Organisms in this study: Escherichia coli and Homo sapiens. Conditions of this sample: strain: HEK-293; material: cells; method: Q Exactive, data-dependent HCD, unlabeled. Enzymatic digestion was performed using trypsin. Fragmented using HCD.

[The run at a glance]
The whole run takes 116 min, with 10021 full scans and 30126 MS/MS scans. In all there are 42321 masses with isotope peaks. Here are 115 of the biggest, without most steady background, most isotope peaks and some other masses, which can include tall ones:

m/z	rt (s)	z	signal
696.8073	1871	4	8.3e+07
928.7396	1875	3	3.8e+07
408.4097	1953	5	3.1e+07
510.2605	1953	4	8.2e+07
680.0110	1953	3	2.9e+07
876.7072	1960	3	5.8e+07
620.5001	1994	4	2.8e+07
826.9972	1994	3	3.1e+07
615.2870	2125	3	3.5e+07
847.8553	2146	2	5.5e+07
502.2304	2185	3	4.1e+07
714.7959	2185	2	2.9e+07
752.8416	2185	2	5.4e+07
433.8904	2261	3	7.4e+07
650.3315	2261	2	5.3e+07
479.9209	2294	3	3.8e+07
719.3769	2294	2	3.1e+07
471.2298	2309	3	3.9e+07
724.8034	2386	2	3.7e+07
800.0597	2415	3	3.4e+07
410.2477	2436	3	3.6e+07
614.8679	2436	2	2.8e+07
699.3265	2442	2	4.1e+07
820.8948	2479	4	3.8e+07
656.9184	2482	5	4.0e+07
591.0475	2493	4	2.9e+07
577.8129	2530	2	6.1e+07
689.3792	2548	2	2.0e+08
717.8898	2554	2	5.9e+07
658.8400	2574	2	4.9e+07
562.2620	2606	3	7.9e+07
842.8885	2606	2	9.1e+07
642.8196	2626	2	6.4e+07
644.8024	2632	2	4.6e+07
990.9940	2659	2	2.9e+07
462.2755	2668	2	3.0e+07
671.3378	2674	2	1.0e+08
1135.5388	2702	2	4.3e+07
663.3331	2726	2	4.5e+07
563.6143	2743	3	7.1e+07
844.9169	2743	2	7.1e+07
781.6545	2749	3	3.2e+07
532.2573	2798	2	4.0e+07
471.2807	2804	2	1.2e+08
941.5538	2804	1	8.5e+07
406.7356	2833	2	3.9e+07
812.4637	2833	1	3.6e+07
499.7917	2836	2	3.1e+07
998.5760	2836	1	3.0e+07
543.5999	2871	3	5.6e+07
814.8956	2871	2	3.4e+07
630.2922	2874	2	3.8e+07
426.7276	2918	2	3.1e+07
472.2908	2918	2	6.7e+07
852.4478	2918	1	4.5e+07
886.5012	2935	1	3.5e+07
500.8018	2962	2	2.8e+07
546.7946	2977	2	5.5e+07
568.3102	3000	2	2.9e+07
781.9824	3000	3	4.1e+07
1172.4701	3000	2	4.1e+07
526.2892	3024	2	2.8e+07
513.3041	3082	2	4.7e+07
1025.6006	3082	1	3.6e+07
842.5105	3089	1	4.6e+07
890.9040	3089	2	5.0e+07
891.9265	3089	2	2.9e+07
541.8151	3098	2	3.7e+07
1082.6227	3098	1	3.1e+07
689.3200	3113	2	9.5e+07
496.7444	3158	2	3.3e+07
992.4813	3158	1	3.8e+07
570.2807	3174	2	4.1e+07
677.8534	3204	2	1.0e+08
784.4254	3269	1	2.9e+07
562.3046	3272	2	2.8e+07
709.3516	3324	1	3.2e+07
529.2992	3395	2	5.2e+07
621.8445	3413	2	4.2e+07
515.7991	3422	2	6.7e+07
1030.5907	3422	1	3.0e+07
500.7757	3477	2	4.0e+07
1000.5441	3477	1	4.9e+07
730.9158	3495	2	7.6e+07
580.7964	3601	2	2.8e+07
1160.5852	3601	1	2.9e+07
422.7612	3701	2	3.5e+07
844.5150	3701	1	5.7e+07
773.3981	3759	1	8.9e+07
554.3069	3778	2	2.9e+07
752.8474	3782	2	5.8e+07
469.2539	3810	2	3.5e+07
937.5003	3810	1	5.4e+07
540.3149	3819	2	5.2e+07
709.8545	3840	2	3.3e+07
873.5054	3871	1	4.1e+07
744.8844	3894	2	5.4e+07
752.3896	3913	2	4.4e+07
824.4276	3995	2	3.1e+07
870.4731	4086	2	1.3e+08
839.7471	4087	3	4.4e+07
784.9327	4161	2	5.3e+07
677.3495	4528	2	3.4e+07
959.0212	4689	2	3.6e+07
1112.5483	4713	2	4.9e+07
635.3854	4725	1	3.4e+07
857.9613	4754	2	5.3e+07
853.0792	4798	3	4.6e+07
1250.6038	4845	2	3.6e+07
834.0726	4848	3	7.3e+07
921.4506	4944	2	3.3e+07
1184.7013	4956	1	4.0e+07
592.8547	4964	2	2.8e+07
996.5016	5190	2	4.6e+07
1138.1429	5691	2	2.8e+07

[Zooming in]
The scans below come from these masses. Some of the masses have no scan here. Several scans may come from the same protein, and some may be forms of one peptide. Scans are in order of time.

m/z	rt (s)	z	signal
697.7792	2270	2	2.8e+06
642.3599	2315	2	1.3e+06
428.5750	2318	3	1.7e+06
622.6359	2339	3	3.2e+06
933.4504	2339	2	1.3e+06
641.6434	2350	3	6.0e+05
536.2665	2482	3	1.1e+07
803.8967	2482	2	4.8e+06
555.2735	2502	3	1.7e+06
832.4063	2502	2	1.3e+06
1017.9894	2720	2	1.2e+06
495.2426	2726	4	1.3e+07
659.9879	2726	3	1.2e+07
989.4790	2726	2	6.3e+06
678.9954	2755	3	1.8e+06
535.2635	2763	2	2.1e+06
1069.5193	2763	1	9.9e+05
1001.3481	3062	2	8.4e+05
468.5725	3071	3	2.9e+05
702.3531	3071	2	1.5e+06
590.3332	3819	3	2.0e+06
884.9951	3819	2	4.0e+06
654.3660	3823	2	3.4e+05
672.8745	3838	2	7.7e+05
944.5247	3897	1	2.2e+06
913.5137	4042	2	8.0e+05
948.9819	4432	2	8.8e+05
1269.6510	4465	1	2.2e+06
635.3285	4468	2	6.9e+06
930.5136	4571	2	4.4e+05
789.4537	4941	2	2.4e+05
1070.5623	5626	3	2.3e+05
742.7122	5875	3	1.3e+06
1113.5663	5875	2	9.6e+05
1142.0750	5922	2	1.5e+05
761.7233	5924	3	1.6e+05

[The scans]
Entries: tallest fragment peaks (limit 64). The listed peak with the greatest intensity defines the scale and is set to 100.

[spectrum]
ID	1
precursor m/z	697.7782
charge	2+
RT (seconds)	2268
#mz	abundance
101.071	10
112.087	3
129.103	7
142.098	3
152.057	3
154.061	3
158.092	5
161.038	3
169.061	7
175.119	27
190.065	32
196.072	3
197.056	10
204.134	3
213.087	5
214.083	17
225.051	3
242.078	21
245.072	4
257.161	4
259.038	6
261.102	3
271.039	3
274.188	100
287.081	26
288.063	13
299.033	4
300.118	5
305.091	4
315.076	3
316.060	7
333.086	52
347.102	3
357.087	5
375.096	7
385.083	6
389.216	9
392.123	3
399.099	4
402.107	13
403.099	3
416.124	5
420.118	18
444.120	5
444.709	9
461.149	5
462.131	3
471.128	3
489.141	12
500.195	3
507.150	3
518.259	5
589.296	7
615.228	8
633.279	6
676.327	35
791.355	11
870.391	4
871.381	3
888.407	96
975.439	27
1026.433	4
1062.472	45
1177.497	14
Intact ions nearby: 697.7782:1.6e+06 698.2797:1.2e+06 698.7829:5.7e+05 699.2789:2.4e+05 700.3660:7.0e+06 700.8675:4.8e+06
Likeliest peptide: [Carbamidomethyl]-C[Carbamidomethyl]DSSPDSAEDVR
ID confidence: 0.75
Matched peaks:
112.087: immonium R-NH3
158.092: y1-NH3
175.119: y1
190.065: a1
213.087: int. PD
257.161: y2-NH3
274.188: y2
300.118: int. SPD
305.091: a2
315.076: b2-H2O
333.086: b2
389.216: y3
392.123: a3
402.107: b3-H2O
420.118: b3
444.709: y8 2+
489.141: b4-H2O
507.150: b4
518.259: y4
589.296: y5
615.228: int. PDSAED
676.327: y6
791.355: y7
870.391: y8-H2O
871.381: y8-NH3
888.407: y8
975.439: y9
1062.472: y10
1177.497: y11

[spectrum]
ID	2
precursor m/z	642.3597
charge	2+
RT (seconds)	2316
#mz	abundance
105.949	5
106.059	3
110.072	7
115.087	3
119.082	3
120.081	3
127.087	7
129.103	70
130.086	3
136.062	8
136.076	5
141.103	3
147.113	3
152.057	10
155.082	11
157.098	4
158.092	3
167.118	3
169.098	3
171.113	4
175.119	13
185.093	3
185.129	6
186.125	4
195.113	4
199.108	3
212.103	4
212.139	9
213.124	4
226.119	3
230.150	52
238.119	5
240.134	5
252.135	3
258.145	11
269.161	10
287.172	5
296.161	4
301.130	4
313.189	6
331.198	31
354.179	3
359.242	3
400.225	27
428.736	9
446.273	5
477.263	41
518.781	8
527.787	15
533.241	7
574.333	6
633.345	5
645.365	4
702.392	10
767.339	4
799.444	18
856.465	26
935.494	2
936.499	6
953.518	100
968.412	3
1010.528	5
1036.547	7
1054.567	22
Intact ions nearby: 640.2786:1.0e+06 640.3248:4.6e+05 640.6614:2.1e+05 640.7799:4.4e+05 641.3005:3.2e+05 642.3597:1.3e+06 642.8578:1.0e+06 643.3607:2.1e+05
Likeliest peptide: TKTPGPGAQSALR
ID confidence: 0.99
Matched peaks:
127.087: int. PG-CO
155.082: int. PG
158.092: y1-NH3
171.113: int. TP-CO
175.119: y1
185.129: int. AL
199.108: int. TP
212.103: int. GPG
212.139: b2-H2O
213.124: b2-NH3
226.119: int. PGA
230.150: b2
252.135: int. PGP
313.189: b3-H2O
331.198: b3
354.179: int. PGAQ
359.242: y3
400.225: y8 2+
428.736: y9 2+
446.273: y4
477.263: y10 2+
518.781: y11-H2O 2+
527.787: y11 2+
574.333: y5
645.365: y6
702.392: y7
799.444: y8
856.465: y9
936.499: y10-NH3
953.518: y10
1036.547: y11-H2O
1054.567: y11

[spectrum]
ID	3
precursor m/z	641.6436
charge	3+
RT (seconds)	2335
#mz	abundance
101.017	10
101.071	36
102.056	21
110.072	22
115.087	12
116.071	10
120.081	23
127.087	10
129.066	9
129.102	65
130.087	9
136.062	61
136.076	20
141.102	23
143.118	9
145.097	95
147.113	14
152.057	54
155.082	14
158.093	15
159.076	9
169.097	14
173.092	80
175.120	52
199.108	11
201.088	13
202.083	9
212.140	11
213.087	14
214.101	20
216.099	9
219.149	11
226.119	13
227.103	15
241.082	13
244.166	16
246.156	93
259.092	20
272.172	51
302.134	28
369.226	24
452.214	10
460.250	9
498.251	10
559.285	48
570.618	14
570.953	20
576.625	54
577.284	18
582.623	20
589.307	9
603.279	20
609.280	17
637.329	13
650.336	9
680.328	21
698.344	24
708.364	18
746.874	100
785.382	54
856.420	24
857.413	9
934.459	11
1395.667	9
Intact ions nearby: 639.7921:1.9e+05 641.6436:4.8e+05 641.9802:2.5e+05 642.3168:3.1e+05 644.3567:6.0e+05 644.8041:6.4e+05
Likeliest peptide: TAEEPPQEK[Carbamidomethyl]APEPTDAR
ID confidence: 0.50
Lower-ranked matches: TAEEPPQE[Carbamidomethyl]KAPEPTDAR - 0.20
Too few site-determining ions to place the modification firmly.
Matched peaks for the first candidate:
101.071: immonium Q
102.056: immonium E
141.102: int. AP-CO
145.097: a2
155.082: b2-H2O
158.093: y1-NH3
169.097: int. AP
173.092: b2
175.120: y1
199.108: int. PT
201.088: int. AE
226.119: int. PQ
227.103: int. EP
241.082: int. EE-H2O
246.156: y2
259.092: int. EE
302.134: b3
452.214: int. EPPQ
559.285: y5
577.284: y10-NH3 2+
637.329: int. PPQEK[Carbamidomethyl]
698.344: y12 2+
708.364: int. PPQEK[Carbamidomethyl]A
746.874: y13 2+
785.382: y7
856.420: y8

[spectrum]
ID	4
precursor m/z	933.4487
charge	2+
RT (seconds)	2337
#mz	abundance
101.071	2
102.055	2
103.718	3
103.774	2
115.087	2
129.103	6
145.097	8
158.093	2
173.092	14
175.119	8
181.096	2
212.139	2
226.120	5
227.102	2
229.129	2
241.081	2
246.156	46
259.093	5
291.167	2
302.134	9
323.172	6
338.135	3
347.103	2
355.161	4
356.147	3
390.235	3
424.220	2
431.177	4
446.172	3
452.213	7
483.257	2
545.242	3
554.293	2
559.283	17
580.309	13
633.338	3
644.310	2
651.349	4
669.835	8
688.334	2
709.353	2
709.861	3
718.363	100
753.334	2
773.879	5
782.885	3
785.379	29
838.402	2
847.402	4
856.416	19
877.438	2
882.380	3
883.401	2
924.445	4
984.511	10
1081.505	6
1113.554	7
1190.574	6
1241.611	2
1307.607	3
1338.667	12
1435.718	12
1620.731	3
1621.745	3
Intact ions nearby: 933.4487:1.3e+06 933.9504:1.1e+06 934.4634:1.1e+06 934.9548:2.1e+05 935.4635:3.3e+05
Likeliest peptide: TAEEPPQEKAPEPTDAR
ID confidence: 0.99
Matched peaks:
101.071: immonium Q
102.055: immonium E
145.097: a2
158.093: y1-NH3
173.092: b2
175.119: y1
226.120: int. PQ
227.102: int. EP
229.129: y2-NH3
241.081: int. EE-H2O
246.156: y2
259.093: int. EE
302.134: b3
323.172: int. PPQ
338.135: int. EEP-H2O
355.161: int. PQE
356.147: int. EEP
431.177: b4
452.213: int. EPPQ
483.257: int. PQEK
554.293: int. PQEKA
559.283: y5
580.309: int. PPQEK
651.349: int. PPQEKA
669.835: y12 2+
709.353: y13-H2O 2+
709.861: y13-H2O 2+ isotope
718.363: y13 2+
773.879: y14-H2O 2+
782.885: y14 2+
785.379: y7
838.402: y8-H2O
847.402: y15 2+
856.416: y8
882.380: b8
924.445: p-H2O 2+
984.511: y9
1113.554: y10
1241.611: y11
1307.607: b12
1338.667: y12
1435.718: y13
1620.731: b15
1621.745: b15 isotope

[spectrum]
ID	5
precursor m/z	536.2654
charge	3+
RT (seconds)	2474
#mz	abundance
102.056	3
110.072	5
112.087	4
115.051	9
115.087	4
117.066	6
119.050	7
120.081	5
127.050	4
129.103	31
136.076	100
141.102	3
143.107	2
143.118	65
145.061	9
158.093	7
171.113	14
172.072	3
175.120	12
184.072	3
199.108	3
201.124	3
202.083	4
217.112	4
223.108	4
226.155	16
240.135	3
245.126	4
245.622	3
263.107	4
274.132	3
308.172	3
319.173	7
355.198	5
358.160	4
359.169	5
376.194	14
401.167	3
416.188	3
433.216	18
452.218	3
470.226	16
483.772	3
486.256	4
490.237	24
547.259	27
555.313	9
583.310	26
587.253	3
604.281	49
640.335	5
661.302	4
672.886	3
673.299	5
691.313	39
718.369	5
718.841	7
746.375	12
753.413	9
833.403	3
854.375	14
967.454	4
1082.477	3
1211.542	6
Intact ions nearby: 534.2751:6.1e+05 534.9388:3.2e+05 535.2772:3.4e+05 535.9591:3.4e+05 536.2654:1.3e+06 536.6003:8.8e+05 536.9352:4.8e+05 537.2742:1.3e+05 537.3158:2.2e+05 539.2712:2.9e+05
Likeliest peptide: AVPKEDIYSGGGGGGSR
ID confidence: 0.99
Matched peaks:
102.056: immonium E
112.087: immonium R-NH3
115.051: int. GG
117.066: int. SG-CO
127.050: int. SG-H2O
136.076: immonium Y
143.118: a2
145.061: int. SG
158.093: y1-NH3
171.113: b2
172.072: int. GGG
175.120: y1
184.072: int. SGG-H2O
202.083: int. SGG
217.112: y5 2+
226.155: int. PK
245.126: y2-NH3
245.622: y6 2+
274.132: y7 2+
319.173: y3
355.198: int. PKE
358.160: int. EDI
359.169: y4-NH3
376.194: y4
416.188: y5-NH3
433.216: y5
470.226: int. PKED
486.256: int. KEDI
490.237: y6
547.259: y7
583.310: int. PKEDI
587.253: y8-NH3
604.281: y8
640.335: b6
673.299: y9-H2O
691.313: y9
718.841: y15 2+
746.375: int. PKEDIY
753.413: b7
854.375: y10
967.454: y11
1082.477: y12
1211.542: y13

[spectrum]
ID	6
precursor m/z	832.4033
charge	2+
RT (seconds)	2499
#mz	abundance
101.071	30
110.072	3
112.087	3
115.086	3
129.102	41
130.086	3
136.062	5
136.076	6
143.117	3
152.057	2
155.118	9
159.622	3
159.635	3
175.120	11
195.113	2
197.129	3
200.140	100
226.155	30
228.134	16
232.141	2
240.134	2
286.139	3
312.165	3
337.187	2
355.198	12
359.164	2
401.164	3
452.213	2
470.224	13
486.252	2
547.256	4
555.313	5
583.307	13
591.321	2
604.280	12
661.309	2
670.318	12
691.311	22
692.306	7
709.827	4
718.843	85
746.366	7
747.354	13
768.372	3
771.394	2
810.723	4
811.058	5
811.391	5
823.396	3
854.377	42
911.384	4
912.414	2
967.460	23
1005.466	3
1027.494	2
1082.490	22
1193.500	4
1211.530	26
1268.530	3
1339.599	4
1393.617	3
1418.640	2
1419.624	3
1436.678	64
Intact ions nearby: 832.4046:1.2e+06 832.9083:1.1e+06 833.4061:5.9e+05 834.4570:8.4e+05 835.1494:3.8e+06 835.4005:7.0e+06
Against scan 5, the neutral mass is about 57.02 Da heavier. The peaks in common include scan 5's y7, y8, y9, y10, y11, y12, y13 and y15 2+. Moved by the same mass: scan 5's b2 to 228.134.
Likeliest peptide: [Carbamidomethyl]-AVPKEDIYSGGGGGGSR
ID confidence: 0.85
Matched peaks:
101.071: a1
112.087: immonium R-NH3
136.076: immonium Y
175.120: y1
197.129: int. VP
200.140: a2
226.155: int. PK
228.134: b2
337.187: int. PKE-H2O
355.198: int. PKE
359.164: y4-NH3
470.224: int. PKED
547.256: y7
583.307: int. PKEDI
604.280: y8
661.309: y14-H2O 2+
670.318: y14 2+
691.311: y9
718.843: y15 2+
768.372: y16 2+
823.396: p-H2O 2+
854.377: y10
967.460: y11
1082.490: y12
1211.530: y13
1436.678: y15

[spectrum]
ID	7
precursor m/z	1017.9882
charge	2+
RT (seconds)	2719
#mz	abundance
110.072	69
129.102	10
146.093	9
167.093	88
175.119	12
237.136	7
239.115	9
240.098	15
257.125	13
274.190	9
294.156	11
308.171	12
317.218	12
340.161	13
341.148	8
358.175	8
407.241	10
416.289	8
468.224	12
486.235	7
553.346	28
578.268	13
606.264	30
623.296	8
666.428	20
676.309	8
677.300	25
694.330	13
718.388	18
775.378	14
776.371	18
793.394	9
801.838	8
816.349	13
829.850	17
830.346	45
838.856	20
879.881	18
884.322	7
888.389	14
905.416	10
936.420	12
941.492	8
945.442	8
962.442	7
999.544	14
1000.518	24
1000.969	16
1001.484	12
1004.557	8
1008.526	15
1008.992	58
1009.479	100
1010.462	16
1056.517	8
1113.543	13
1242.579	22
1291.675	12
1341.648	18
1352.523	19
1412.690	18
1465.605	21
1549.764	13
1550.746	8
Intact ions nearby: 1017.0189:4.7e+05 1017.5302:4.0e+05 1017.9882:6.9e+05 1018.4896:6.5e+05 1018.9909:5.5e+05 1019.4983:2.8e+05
Likeliest peptide: QQTQHAVEGDC[Carbamidomethyl]DIH[Carbamidomethyl]VLK
ID confidence: 0.50
Matched peaks:
110.072: immonium H
129.102: y1-H2O
239.115: b2-H2O
240.098: b2-NH3
257.125: b2
294.156: int. H[Carbamidomethyl]V
308.171: int. IH[Carbamidomethyl]
340.161: b3-H2O
341.148: b3-NH3
358.175: b3
407.241: int. IH[Carbamidomethyl]V
468.224: b4-H2O
486.235: b4
553.346: y4
606.264: b5-NH3
623.296: b5
666.428: y5
676.309: b6-H2O
677.300: b6-NH3
694.330: b6
775.378: y13 2+
776.371: b7-NH3
793.394: b7
829.850: b14-H2O 2+
830.346: b14-NH3 2+
838.856: b14 2+
879.881: b15-NH3 2+
888.389: b15 2+
905.416: b8-NH3
936.420: b16-NH3 2+
941.492: y7
945.442: y16-NH3 2+
962.442: b9-NH3
1008.992: p-H2O 2+
1009.479: p-NH3 2+
1056.517: y8
1113.543: y9
1242.579: y10
1341.648: y11
1352.523: b12-NH3
1412.690: y12
1465.605: b13-NH3
1549.764: y13

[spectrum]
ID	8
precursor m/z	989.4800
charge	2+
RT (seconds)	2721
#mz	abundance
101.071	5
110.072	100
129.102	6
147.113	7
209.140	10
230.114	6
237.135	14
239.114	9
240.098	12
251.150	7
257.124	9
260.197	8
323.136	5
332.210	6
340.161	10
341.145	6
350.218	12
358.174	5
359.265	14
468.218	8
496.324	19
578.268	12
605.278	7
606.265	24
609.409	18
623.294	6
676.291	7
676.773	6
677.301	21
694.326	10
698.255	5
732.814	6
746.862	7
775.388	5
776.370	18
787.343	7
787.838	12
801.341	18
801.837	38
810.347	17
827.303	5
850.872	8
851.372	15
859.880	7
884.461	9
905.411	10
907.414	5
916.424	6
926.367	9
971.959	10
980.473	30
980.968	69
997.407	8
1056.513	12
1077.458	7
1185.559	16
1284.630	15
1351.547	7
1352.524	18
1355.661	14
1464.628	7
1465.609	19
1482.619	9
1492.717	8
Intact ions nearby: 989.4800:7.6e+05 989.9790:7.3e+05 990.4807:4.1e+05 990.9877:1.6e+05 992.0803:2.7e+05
Likeliest peptide: QQTQHAVEGDC[Carbamidomethyl]DIHVLK
ID confidence: 0.99
Matched peaks:
101.071: a1
110.072: immonium H
129.102: y1-H2O
147.113: y1
209.140: int. HV-CO
230.114: int. QT
237.135: int. HV
239.114: b2-H2O
240.098: b2-NH3
251.150: int. IH
257.124: b2
260.197: y2
340.161: b3-H2O
341.145: b3-NH3
350.218: int. IHV
358.174: b3
359.265: y3
468.218: b4-H2O
496.324: y4
605.278: b5-H2O
606.265: b5-NH3
609.409: y5
623.294: b5
677.301: b6-NH3
694.326: b6
732.814: b13-H2O 2+
746.862: y13 2+
775.388: b7-H2O
776.370: b7-NH3
801.341: b14-H2O 2+
801.837: b14-NH3 2+
810.347: b14 2+
850.872: b15-H2O 2+
851.372: b15-NH3 2+
859.880: b15 2+
884.461: y7
905.411: b8-NH3
907.414: b16-H2O 2+
916.424: b16 2+
980.473: p-H2O 2+
980.968: p-NH3 2+
1056.513: y9
1077.458: b10-NH3
1185.559: y10
1284.630: y11
1352.524: b12-NH3
1355.661: y12
1464.628: b13-H2O
1465.609: b13-NH3
1482.619: b13
1492.717: y13

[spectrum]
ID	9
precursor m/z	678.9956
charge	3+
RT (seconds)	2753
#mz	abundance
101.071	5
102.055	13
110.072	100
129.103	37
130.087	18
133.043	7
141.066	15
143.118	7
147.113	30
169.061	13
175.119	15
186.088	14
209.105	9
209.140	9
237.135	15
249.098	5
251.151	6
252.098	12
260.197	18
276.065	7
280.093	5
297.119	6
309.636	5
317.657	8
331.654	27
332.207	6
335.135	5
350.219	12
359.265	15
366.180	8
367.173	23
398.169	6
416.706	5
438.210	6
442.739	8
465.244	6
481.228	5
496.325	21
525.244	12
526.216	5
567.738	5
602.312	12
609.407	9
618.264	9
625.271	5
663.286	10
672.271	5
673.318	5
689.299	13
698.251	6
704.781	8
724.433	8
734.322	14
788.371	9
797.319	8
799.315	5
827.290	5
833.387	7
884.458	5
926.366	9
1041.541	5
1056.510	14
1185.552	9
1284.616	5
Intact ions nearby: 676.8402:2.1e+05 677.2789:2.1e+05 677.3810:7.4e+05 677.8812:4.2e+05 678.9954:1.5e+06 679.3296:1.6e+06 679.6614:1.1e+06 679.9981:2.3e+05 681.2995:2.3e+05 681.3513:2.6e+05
Compared with scan 8, this peptide measures about 57.02 Da heavier. Shared peaks include that scan's y2, y3, y4, y5, y7, y9, y10 and y11.
Likeliest peptide: [Carbamidomethyl]-QQTQHAVEGDC[Carbamidomethyl]DIHVLK
ID confidence: 0.60
Matched peaks:
101.071: immonium Q
102.055: immonium E
110.072: immonium H
129.103: y1-H2O
130.087: y1-NH3
133.043: immonium C(cam)
147.113: y1
186.088: b1
209.140: int. HV-CO
237.135: int. HV
251.151: int. IH
260.197: y2
276.065: int. DC[Carbamidomethyl]
297.119: b2-NH3
331.654: b5-H2O 2+
350.219: int. IHV
359.265: y3
367.173: b6-H2O 2+
398.169: b3-NH3
416.706: b7-H2O 2+
438.210: int. TQHA
442.739: y7 2+
465.244: int. DIHV
481.228: b8-H2O 2+
496.325: y4
525.244: b4-H2O
526.216: b4-NH3
567.738: b10-NH3 2+
609.407: y5
663.286: b5-NH3
673.318: p-NH3 3+
704.781: b12-H2O 2+
724.433: y6
734.322: b6-NH3
833.387: b7-NH3
884.458: y7
1056.510: y9
1185.552: y10
1284.616: y11

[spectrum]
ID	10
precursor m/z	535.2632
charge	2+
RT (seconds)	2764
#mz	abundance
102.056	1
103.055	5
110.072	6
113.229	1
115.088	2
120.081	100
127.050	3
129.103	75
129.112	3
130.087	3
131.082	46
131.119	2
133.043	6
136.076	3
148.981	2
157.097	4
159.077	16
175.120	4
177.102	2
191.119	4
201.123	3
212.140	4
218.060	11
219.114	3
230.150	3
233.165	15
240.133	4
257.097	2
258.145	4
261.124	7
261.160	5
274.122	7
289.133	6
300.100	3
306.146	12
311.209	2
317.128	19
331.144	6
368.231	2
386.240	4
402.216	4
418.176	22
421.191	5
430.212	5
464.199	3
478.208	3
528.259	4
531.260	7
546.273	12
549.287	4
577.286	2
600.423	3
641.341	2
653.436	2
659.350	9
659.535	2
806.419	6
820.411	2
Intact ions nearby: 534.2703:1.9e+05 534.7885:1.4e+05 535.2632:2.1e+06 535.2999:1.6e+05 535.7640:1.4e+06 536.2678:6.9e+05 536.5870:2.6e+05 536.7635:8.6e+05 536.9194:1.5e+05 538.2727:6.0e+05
Likeliest peptide: KEC[Carbamidomethyl]LSYGGR
ID confidence: 0.90
Matched peaks:
102.056: immonium E
129.112: immonium R
133.043: immonium C(cam)
136.076: immonium Y
175.120: y1
230.150: a2
240.133: b2-H2O
258.145: b2
261.124: y5-H2O 2+
418.176: b3
531.260: b4

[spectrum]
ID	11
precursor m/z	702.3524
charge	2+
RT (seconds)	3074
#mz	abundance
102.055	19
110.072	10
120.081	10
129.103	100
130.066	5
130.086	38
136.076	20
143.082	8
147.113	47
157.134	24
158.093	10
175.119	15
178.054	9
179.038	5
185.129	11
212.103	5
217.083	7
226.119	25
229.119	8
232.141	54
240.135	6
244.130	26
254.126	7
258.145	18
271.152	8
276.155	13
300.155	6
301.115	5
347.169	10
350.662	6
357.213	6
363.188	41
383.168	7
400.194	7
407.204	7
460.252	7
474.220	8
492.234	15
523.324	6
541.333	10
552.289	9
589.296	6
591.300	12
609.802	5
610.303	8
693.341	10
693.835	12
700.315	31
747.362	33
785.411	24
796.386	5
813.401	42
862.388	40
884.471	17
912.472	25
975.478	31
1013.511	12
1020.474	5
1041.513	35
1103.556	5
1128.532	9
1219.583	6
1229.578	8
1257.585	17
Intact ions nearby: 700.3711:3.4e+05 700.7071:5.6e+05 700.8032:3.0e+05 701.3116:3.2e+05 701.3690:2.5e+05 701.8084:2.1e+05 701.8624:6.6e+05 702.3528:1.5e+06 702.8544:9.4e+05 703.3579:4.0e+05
Likeliest peptide: NREWNIVESEK
ID confidence: 0.99
Matched peaks:
102.055: immonium E
129.103: y1-H2O
130.086: y1-NH3
147.113: y1
254.126: b2-NH3
258.145: y2-H2O
271.152: b2
276.155: y2
350.662: b5 2+
363.188: y3
383.168: b3-NH3
400.194: b3
407.204: b6 2+
474.220: y4-H2O
492.234: y4
591.300: y5
693.341: p-H2O 2+
693.835: p-NH3 2+
700.315: b5
785.411: a6
813.401: b6
884.471: a7
912.472: b7
1013.511: a8
1041.513: b8
1257.585: b10

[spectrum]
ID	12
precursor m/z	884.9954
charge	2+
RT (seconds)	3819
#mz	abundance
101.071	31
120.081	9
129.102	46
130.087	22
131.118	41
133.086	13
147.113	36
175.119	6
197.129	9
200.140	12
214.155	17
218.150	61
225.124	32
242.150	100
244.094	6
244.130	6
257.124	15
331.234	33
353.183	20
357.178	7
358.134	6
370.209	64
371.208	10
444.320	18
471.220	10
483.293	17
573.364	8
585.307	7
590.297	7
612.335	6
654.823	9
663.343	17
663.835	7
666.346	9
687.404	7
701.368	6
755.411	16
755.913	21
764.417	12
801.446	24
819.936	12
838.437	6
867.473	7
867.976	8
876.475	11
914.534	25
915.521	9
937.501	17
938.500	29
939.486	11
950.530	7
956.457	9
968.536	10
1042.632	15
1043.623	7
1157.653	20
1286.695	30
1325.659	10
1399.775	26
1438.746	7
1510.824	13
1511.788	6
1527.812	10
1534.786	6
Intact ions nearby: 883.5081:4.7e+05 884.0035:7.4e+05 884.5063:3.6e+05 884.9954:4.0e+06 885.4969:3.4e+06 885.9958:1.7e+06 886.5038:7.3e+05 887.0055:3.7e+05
Likeliest peptide: LQQLEDKLNNELLAK
ID confidence: 0.99
Matched peaks:
101.071: immonium Q
129.102: y1-H2O
130.087: y1-NH3
147.113: y1
200.140: y2-H2O
214.155: a2
218.150: y2
225.124: b2-NH3
242.150: b2
244.094: int. NE
244.130: int. DK
257.124: int. QQ
331.234: y3
353.183: b3-NH3
357.178: int. NEL
358.134: int. NNE
370.209: b3
444.320: y4
471.220: int. LNNE
483.293: b4
573.364: y5
590.297: b10-NH3 2+
612.335: b5
654.823: b11-NH3 2+
663.343: b11 2+
687.404: y6
755.411: y13-H2O 2+
755.913: y13-NH3 2+
764.417: y13 2+
801.446: y7
819.936: y14-NH3 2+
838.437: b7-NH3
876.475: p-NH3 2+
914.534: y8
950.530: b8-H2O
968.536: b8
1042.632: y9
1157.653: y10
1286.695: y11
1325.659: b11
1399.775: y12
1438.746: b12
1510.824: y13-NH3

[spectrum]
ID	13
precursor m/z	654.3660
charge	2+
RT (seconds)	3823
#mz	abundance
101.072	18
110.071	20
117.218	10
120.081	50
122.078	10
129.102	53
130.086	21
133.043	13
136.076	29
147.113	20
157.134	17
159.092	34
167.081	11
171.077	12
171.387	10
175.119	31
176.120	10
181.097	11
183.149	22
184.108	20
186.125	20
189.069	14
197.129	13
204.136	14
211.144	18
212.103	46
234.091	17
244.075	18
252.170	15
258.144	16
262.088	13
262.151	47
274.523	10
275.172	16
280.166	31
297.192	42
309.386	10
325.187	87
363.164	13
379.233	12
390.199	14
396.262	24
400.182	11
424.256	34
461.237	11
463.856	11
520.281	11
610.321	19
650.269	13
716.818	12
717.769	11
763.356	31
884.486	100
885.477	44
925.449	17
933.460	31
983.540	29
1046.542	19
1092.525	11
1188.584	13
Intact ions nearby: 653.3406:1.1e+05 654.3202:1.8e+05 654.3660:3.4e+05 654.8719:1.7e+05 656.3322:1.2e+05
Likeliest peptide: [Carbamidomethyl]-GPIVPLNVADQK
ID confidence: 0.70
Matched peaks:
101.072: immonium Q
129.102: y1-H2O
130.086: y1-NH3
147.113: y1
184.108: a2
212.103: b2
258.144: y2-NH3
275.172: y2
297.192: a3
325.187: b3
390.199: y3
396.262: a4
400.182: int. NVAD
424.256: b4
461.237: y4
610.321: int. PLNVAD
884.486: y8

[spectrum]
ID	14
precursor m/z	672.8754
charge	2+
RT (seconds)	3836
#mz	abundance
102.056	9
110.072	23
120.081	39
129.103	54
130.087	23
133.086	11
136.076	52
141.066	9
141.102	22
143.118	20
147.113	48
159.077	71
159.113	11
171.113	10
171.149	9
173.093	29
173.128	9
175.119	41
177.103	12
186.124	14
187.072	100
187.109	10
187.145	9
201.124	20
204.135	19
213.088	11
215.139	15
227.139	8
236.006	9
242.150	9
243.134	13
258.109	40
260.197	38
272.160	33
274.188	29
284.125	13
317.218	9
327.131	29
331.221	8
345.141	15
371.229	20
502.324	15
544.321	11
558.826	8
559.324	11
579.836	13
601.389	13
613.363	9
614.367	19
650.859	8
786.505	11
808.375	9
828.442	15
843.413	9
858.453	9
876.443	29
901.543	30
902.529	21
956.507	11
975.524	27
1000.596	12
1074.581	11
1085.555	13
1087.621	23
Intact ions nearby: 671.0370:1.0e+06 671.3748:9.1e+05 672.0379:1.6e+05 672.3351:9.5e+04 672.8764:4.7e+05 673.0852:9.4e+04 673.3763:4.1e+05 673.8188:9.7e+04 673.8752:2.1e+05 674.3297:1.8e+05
Likeliest peptide: DAASVDK[Carbamidomethyl]VLELK
ID confidence: 0.75
Matched peaks:
102.056: immonium E
129.103: y1-H2O
130.087: y1-NH3
147.113: y1
159.077: a2
159.113: int. SV-CO
187.072: b2
187.109: int. SV
215.139: int. LE-CO
243.134: int. LE
258.109: b3
260.197: y2
327.131: b4-H2O
345.141: b4
371.229: y3-H2O
502.324: y4
544.321: y9 2+
579.836: y10 2+
601.389: y5
786.505: y6
843.413: b8
901.543: y7
956.507: b9
1000.596: y8
1085.555: b10
1087.621: y9

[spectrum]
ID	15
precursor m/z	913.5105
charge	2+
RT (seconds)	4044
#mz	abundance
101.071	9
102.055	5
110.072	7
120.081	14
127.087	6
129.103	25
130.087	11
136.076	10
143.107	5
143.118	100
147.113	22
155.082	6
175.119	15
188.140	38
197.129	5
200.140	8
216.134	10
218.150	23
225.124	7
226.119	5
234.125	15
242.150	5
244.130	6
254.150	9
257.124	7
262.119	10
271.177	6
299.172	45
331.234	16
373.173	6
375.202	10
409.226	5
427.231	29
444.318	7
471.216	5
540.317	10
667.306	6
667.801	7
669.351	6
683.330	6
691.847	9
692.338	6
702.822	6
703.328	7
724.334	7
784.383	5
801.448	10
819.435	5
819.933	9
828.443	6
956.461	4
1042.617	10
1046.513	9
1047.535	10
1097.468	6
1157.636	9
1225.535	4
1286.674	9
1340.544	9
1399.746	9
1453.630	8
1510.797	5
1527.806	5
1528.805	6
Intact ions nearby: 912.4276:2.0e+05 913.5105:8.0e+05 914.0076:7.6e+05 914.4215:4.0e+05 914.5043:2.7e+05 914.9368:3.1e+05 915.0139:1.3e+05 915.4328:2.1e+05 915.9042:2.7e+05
Relative to scan 12, this peptide measures about 57.03 Da heavier. The peaks in common include scan 12's y1, y2, y3, y4, y7 and y9. Shifted by that mass, divided by the ion's charge: that scan's b2 to 299.172, b3 to 427.231, b4 to 540.317, b5 to 669.351, b11 2+ to 691.847.
Likeliest peptide: [Carbamidomethyl]-LQQLEDKLNNELLAK
ID confidence: 0.85
Matched peaks:
101.071: immonium Q
102.055: immonium E
129.103: y1-H2O
130.087: y1-NH3
143.118: a1
147.113: y1
200.140: y2-H2O
216.134: int. DK-CO
218.150: y2
242.150: int. QL
244.130: int. DK
257.124: int. QQ
271.177: a2
299.172: b2
331.234: y3
373.173: int. EDK
427.231: b3
444.318: y4
471.216: int. LNNE
540.317: b4
669.351: b5
683.330: b11-NH3 2+
691.847: b11 2+
784.383: b6
801.448: y7
819.933: y14-NH3 2+
828.443: y14 2+
1042.617: y9
1510.797: y13-NH3

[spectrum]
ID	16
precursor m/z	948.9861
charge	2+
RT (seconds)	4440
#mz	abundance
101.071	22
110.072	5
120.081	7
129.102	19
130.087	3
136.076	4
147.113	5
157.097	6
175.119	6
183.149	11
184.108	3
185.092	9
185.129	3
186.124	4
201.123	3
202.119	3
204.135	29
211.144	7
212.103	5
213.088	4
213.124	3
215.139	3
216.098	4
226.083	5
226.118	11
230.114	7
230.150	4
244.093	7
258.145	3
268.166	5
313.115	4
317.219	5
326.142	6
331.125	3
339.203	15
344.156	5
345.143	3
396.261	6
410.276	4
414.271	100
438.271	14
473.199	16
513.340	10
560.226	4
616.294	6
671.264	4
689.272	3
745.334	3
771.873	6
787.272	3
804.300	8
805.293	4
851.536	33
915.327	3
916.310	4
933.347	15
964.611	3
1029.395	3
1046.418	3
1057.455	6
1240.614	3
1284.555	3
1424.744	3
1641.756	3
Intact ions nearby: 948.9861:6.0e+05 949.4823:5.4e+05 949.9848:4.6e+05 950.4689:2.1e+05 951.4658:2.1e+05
Likeliest peptide: [Carbamidomethyl]-ATNESEDEIPQLVPIGK
ID confidence: 0.75
Matched peaks:
101.071: a1
129.102: y1-H2O
130.087: y1-NH3
147.113: y1
183.149: int. IP-CO
186.124: y2-H2O
202.119: a2
204.135: y2
211.144: int. IP
212.103: b2-H2O
216.098: int. TN
226.083: int. NE-H2O
226.118: int. PQ
230.114: b2
244.093: int. NE
268.166: int. PIG
313.115: int. NES-H2O
317.219: y3
326.142: b3-H2O
331.125: int. NES
339.203: int. IPQ
344.156: b3
345.143: int. TNE
396.261: y4-H2O
414.271: y4
438.271: int. PQLV
473.199: b4
513.340: y5
560.226: b5
671.264: b6-H2O
689.272: b6
787.272: b7-NH3
804.300: b7
851.536: y8
915.327: b8-H2O
916.310: b8-NH3
933.347: b8
964.611: y9
1029.395: b9-NH3
1046.418: b9

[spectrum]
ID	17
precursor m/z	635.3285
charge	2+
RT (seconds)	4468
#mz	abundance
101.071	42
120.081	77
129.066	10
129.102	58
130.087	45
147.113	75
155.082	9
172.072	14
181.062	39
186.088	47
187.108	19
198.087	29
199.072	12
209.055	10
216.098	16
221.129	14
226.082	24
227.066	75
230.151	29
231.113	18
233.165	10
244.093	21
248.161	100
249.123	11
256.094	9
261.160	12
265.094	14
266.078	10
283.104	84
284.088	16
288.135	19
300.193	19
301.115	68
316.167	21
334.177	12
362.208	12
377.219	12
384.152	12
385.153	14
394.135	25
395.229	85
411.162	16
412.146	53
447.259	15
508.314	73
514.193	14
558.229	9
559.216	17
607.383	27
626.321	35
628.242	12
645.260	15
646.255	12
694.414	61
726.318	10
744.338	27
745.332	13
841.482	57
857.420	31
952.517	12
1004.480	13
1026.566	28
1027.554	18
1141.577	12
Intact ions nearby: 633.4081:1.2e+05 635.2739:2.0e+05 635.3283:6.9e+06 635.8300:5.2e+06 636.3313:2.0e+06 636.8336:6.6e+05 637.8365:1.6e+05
Likeliest peptide: QDGQFSVLFTK
ID confidence: 0.99
Matched peaks:
101.071: a1
120.081: immonium F
129.102: y1-H2O
130.087: y1-NH3
147.113: y1
186.088: int. GQ
187.108: int. SV
216.098: a2
221.129: int. FT-CO
226.082: b2-H2O
227.066: b2-NH3
230.151: y2-H2O
231.113: int. FT-H2O
233.165: int. LF-CO
244.093: b2
248.161: y2
249.123: int. FT
261.160: int. LF
283.104: b3-H2O
284.088: b3-NH3
300.193: int. SVL
301.115: b3
316.167: int. FSV-H2O
334.177: int. FSV
362.208: int. LFT
377.219: y3-H2O
395.229: y3
411.162: b4-H2O
412.146: b4-NH3
447.259: int. FSVL
508.314: y4
558.229: b5-H2O
559.216: b5-NH3
607.383: y5
626.321: p-H2O 2+
645.260: b6-H2O
694.414: y6
744.338: b7-H2O
841.482: y7
857.420: b8-H2O
952.517: y8-NH3
1004.480: b9-H2O
1026.566: y9

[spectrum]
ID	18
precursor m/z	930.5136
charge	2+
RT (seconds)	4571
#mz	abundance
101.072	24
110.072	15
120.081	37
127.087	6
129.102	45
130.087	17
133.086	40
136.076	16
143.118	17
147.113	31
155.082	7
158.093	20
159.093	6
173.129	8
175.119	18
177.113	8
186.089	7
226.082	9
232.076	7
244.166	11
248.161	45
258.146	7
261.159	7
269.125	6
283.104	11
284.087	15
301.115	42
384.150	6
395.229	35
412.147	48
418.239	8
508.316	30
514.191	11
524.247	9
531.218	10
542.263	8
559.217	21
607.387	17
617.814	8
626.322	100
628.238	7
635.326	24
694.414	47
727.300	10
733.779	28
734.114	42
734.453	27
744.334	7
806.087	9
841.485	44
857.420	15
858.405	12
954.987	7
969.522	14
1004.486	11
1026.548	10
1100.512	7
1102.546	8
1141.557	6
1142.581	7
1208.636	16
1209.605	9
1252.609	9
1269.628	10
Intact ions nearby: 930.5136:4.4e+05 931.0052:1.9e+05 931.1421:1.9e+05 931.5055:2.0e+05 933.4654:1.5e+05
Compared with scan 17, this peptide measures about 590.37 Da heavier. The peaks in common include scan 17's y1, y2, y3, y4, y5, y6, y7 and y9.
Likeliest peptide: IHVLKQDGQFSVLFTK
ID confidence: 0.90
Matched peaks:
101.072: immonium Q
110.072: immonium H
120.081: immonium F
129.102: y1-H2O
130.087: y1-NH3
147.113: y1
158.093: int. GQ-CO
186.089: int. GQ
248.161: y2
261.159: int. LF
301.115: int. QDG
395.229: y3
508.316: y4
607.387: y5
626.322: y11-H2O 2+
635.326: y11 2+
694.414: y6
841.485: y7
969.522: y8
1026.548: y9
1252.609: y11-NH3
1269.628: y11

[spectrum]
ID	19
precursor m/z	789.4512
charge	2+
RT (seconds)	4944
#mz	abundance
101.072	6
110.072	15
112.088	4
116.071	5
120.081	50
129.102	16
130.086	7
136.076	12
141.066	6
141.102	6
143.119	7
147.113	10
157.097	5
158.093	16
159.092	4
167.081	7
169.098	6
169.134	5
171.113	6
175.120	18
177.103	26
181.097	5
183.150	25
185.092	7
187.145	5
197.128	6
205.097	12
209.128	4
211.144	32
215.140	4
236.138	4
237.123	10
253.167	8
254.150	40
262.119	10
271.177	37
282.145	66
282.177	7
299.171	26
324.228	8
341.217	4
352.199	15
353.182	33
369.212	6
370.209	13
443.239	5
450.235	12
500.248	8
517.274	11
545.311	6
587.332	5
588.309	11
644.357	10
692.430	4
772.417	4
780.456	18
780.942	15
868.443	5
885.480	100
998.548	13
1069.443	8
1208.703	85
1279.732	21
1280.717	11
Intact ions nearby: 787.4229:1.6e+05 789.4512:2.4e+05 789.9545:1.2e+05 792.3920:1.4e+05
Likeliest peptide: [Carbamidomethyl]-QLAPLLPSLAPSSAR
ID confidence: 0.35
Matched peaks:
101.072: immonium Q
112.088: immonium R-NH3
141.102: int. AP-CO
157.097: int. PS-CO
158.093: a1
167.081: int. PS-H2O
169.098: int. AP
175.120: y1
183.150: int. PL-CO
185.092: int. PS
211.144: int. PL
271.177: a2
282.145: b2-NH3
299.171: b2
324.228: int. PLL
352.199: b3-H2O
353.182: b3-NH3
369.212: int. PSLA
370.209: b3
443.239: y9 2+
450.235: b4-NH3
500.248: y5-NH3
517.274: y5
588.309: y6
780.456: p-H2O 2+
780.942: p-NH3 2+
868.443: y9-NH3
885.480: y9
998.548: y10
1208.703: y12
1279.732: y13

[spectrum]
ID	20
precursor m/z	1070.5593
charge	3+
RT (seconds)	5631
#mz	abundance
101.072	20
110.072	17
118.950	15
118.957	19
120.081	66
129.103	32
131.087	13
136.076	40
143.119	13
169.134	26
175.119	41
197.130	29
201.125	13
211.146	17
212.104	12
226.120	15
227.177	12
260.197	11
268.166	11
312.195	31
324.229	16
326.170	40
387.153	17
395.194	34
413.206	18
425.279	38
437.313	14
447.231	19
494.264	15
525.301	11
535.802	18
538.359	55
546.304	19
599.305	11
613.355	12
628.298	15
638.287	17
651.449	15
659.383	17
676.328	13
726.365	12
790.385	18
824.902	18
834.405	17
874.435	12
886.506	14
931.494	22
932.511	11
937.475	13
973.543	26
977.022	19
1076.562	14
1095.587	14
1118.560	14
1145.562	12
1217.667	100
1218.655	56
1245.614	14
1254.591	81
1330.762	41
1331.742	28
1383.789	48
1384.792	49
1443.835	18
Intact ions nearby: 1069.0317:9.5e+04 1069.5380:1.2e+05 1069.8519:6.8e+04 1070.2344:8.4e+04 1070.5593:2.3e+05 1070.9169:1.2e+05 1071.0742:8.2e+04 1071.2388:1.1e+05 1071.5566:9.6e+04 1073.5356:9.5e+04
Likeliest peptide: TSESVLSVEHGQPVESVLLFPSGGLLVSAGGR with an M+1 precursor
ID confidence: 0.85
Matched peaks:
101.072: immonium Q
110.072: immonium H
120.081: immonium F
175.119: y1
326.170: int. PVE
387.153: b4-H2O
413.206: int. PVES
447.231: y5
525.301: int. PSGGLL
535.802: y12 2+
546.304: y6
599.305: b6-H2O
659.383: y7
676.328: b13 2+
790.385: b15 2+
824.902: b16-H2O 2+
874.435: b17-H2O 2+
886.506: y10
973.543: y11
1217.667: y13
1254.591: b12
1330.762: y14
1443.835: y15

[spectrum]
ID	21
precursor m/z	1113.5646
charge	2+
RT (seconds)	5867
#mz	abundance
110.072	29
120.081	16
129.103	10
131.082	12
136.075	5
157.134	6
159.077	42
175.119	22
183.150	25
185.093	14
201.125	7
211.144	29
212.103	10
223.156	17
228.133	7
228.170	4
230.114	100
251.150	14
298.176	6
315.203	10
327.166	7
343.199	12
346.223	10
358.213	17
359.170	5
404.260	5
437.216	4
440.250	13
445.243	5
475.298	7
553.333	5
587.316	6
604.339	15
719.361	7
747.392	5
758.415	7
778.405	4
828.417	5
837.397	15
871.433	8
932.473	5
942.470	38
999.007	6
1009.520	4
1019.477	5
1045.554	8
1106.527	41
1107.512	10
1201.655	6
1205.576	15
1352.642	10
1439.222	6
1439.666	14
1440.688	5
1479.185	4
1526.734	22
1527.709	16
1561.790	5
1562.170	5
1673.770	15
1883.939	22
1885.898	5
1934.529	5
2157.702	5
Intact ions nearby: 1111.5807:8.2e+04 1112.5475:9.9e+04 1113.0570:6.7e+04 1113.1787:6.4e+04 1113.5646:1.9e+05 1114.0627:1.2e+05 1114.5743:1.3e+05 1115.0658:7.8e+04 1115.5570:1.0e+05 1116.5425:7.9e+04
Likeliest peptide: SAALPIFSSFVSNWDEATKR
ID confidence: 0.99
Matched peaks:
120.081: immonium F
131.082: a2
159.077: b2
175.119: y1
183.150: int. LP-CO
211.144: int. LP
212.103: b3-H2O
230.114: b3
315.203: a4
343.199: b4
358.213: int. PIF
404.260: y3
440.250: b5
445.243: int. PIFS
475.298: y4
553.333: b6
587.316: y5-NH3
604.339: y5
719.361: y6
837.397: y14 2+
942.470: y16 2+
999.007: y17 2+
1019.477: y8
1106.527: y9
1205.576: y10
1352.642: y11
1439.666: y12
1526.734: y13
1673.770: y14
1883.939: y16

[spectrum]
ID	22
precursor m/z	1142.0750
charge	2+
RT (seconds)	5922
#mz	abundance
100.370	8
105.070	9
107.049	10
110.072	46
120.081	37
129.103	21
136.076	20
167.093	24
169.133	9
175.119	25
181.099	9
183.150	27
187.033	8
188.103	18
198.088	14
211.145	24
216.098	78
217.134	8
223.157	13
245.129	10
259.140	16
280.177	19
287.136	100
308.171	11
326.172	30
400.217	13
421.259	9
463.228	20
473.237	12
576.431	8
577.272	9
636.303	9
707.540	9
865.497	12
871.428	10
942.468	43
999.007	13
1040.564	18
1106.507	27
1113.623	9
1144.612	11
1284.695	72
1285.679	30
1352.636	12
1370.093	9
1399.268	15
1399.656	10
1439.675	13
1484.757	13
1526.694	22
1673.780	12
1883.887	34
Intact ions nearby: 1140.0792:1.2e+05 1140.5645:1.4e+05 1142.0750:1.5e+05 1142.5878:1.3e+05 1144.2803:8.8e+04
Likeliest peptide: [Carbamidomethyl]-SAALPIFSSFVSNWDEATKR
ID confidence: 0.35
Matched peaks:
120.081: immonium F
175.119: y1
183.150: int. LP-CO
188.103: a2
198.088: b2-H2O
211.145: int. LP
216.098: b2
259.140: a3
287.136: b3
400.217: b4
942.468: y16 2+
999.007: y17 2+
1106.507: y9
1352.636: y11
1439.675: y12
1526.694: y13
1673.780: y14

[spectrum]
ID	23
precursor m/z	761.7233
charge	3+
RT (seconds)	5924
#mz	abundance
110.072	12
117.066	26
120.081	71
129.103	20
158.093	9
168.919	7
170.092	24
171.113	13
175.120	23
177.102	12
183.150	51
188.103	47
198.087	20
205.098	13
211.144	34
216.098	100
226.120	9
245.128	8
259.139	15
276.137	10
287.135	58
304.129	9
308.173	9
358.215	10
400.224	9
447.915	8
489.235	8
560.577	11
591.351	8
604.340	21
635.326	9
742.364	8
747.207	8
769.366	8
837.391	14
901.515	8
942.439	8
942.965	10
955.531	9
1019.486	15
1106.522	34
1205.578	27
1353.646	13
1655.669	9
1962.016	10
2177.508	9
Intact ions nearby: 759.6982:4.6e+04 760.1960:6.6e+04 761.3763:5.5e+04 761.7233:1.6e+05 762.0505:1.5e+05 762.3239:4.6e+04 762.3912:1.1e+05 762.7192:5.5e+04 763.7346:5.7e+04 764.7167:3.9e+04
Likeliest peptide: [Carbamidomethyl]-SAALPIFSSFVSNWDEATKR
ID confidence: 0.40
Matched peaks:
117.066: a1
120.081: immonium F
158.093: y1-NH3
175.120: y1
183.150: int. LP-CO
188.103: a2
198.087: b2-H2O
211.144: int. LP
216.098: b2
259.139: a3
287.135: b3
358.215: int. PIF
400.224: b4
604.340: y5
837.391: y14 2+
1019.486: y8
1106.522: y9
1205.578: y10

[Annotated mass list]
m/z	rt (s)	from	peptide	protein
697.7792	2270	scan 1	[Carbamidomethyl]-C[Carbamidomethyl]DSSPDSAEDVR (uncertain)	AHSG of Bos taurus, a contaminant, if the peptide is right
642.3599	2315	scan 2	TKTPGPGAQSALR	RPS14
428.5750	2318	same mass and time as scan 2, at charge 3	TKTPGPGAQSALR	RPS14
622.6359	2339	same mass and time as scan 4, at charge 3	TAEEPPQEKAPEPTDAR	HTATSF1
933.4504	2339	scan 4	TAEEPPQEKAPEPTDAR	HTATSF1
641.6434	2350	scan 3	TAEEPPQEK[Carbamidomethyl]APEPTDAR (uncertain)	HTATSF1, if the peptide is right
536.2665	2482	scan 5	AVPKEDIYSGGGGGGSR	HNRNPA0
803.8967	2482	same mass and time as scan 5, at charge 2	AVPKEDIYSGGGGGGSR	HNRNPA0
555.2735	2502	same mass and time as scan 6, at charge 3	[Carbamidomethyl]-AVPKEDIYSGGGGGGSR	HNRNPA0
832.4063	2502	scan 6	[Carbamidomethyl]-AVPKEDIYSGGGGGGSR	HNRNPA0
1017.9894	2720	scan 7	QQTQHAVEGDC[Carbamidomethyl]DIH[Carbamidomethyl]VLK (uncertain)	AHSG of Bos taurus, a contaminant, if the peptide is right
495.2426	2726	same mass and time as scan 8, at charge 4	QQTQHAVEGDC[Carbamidomethyl]DIHVLK	AHSG of Bos taurus, a contaminant
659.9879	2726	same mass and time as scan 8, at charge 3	QQTQHAVEGDC[Carbamidomethyl]DIHVLK	AHSG of Bos taurus, a contaminant
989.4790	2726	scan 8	QQTQHAVEGDC[Carbamidomethyl]DIHVLK	AHSG of Bos taurus, a contaminant
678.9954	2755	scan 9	[Carbamidomethyl]-QQTQHAVEGDC[Carbamidomethyl]DIHVLK (uncertain)	AHSG of Bos taurus, a contaminant, if the peptide is right
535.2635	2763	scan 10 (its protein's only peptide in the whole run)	KEC[Carbamidomethyl]LSYGGR	SLC4A5 (rests on one peptide)
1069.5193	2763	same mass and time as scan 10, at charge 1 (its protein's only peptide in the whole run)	KEC[Carbamidomethyl]LSYGGR	SLC4A5 (rests on one peptide)
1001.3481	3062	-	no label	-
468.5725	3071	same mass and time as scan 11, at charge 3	NREWNIVESEK	RTF1
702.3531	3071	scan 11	NREWNIVESEK	RTF1
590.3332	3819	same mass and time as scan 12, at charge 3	LQQLEDKLNNELLAK	SERPINA1 of Bos taurus, a contaminant
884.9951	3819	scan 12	LQQLEDKLNNELLAK	SERPINA1 of Bos taurus, a contaminant
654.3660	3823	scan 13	[Carbamidomethyl]-GPIVPLNVADQK (uncertain)	SLC12A2, if the peptide is right
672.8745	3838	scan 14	DAASVDK[Carbamidomethyl]VLELK (uncertain)	HNRNPDL, if the peptide is right
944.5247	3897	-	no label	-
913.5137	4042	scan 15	[Carbamidomethyl]-LQQLEDKLNNELLAK	SERPINA1 of Bos taurus, a contaminant
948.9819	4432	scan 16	[Carbamidomethyl]-ATNESEDEIPQLVPIGK (uncertain)	RSL1D1, if the peptide is right
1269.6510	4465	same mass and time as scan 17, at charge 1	QDGQFSVLFTK	AHSG of Bos taurus, a contaminant
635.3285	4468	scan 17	QDGQFSVLFTK	AHSG of Bos taurus, a contaminant
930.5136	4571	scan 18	IHVLKQDGQFSVLFTK	AHSG of Bos taurus, a contaminant
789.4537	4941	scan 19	[Carbamidomethyl]-QLAPLLPSLAPSSAR (only a guess)	HNRNPDL, if the peptide is right
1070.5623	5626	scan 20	TSESVLSVEHGQPVESVLLFPSGGLLVSAGGR with an M+1 precursor	UTP15
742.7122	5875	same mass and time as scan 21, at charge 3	SAALPIFSSFVSNWDEATKR	RSL1D1
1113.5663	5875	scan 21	SAALPIFSSFVSNWDEATKR	RSL1D1
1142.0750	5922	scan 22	[Carbamidomethyl]-SAALPIFSSFVSNWDEATKR (only a guess)	RSL1D1, if the peptide is right
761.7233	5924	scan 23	[Carbamidomethyl]-SAALPIFSSFVSNWDEATKR (only a guess)	RSL1D1, if the peptide is right

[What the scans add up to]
- Scans 8, 17 and 18: 3 peptides of Alpha-2-HS-glycoprotein (AHSG, P12763, Bos taurus), a common contaminant. These scans cover residues 104-131 of its 359 residues. Scans 1, 7 and 9 may belong here too.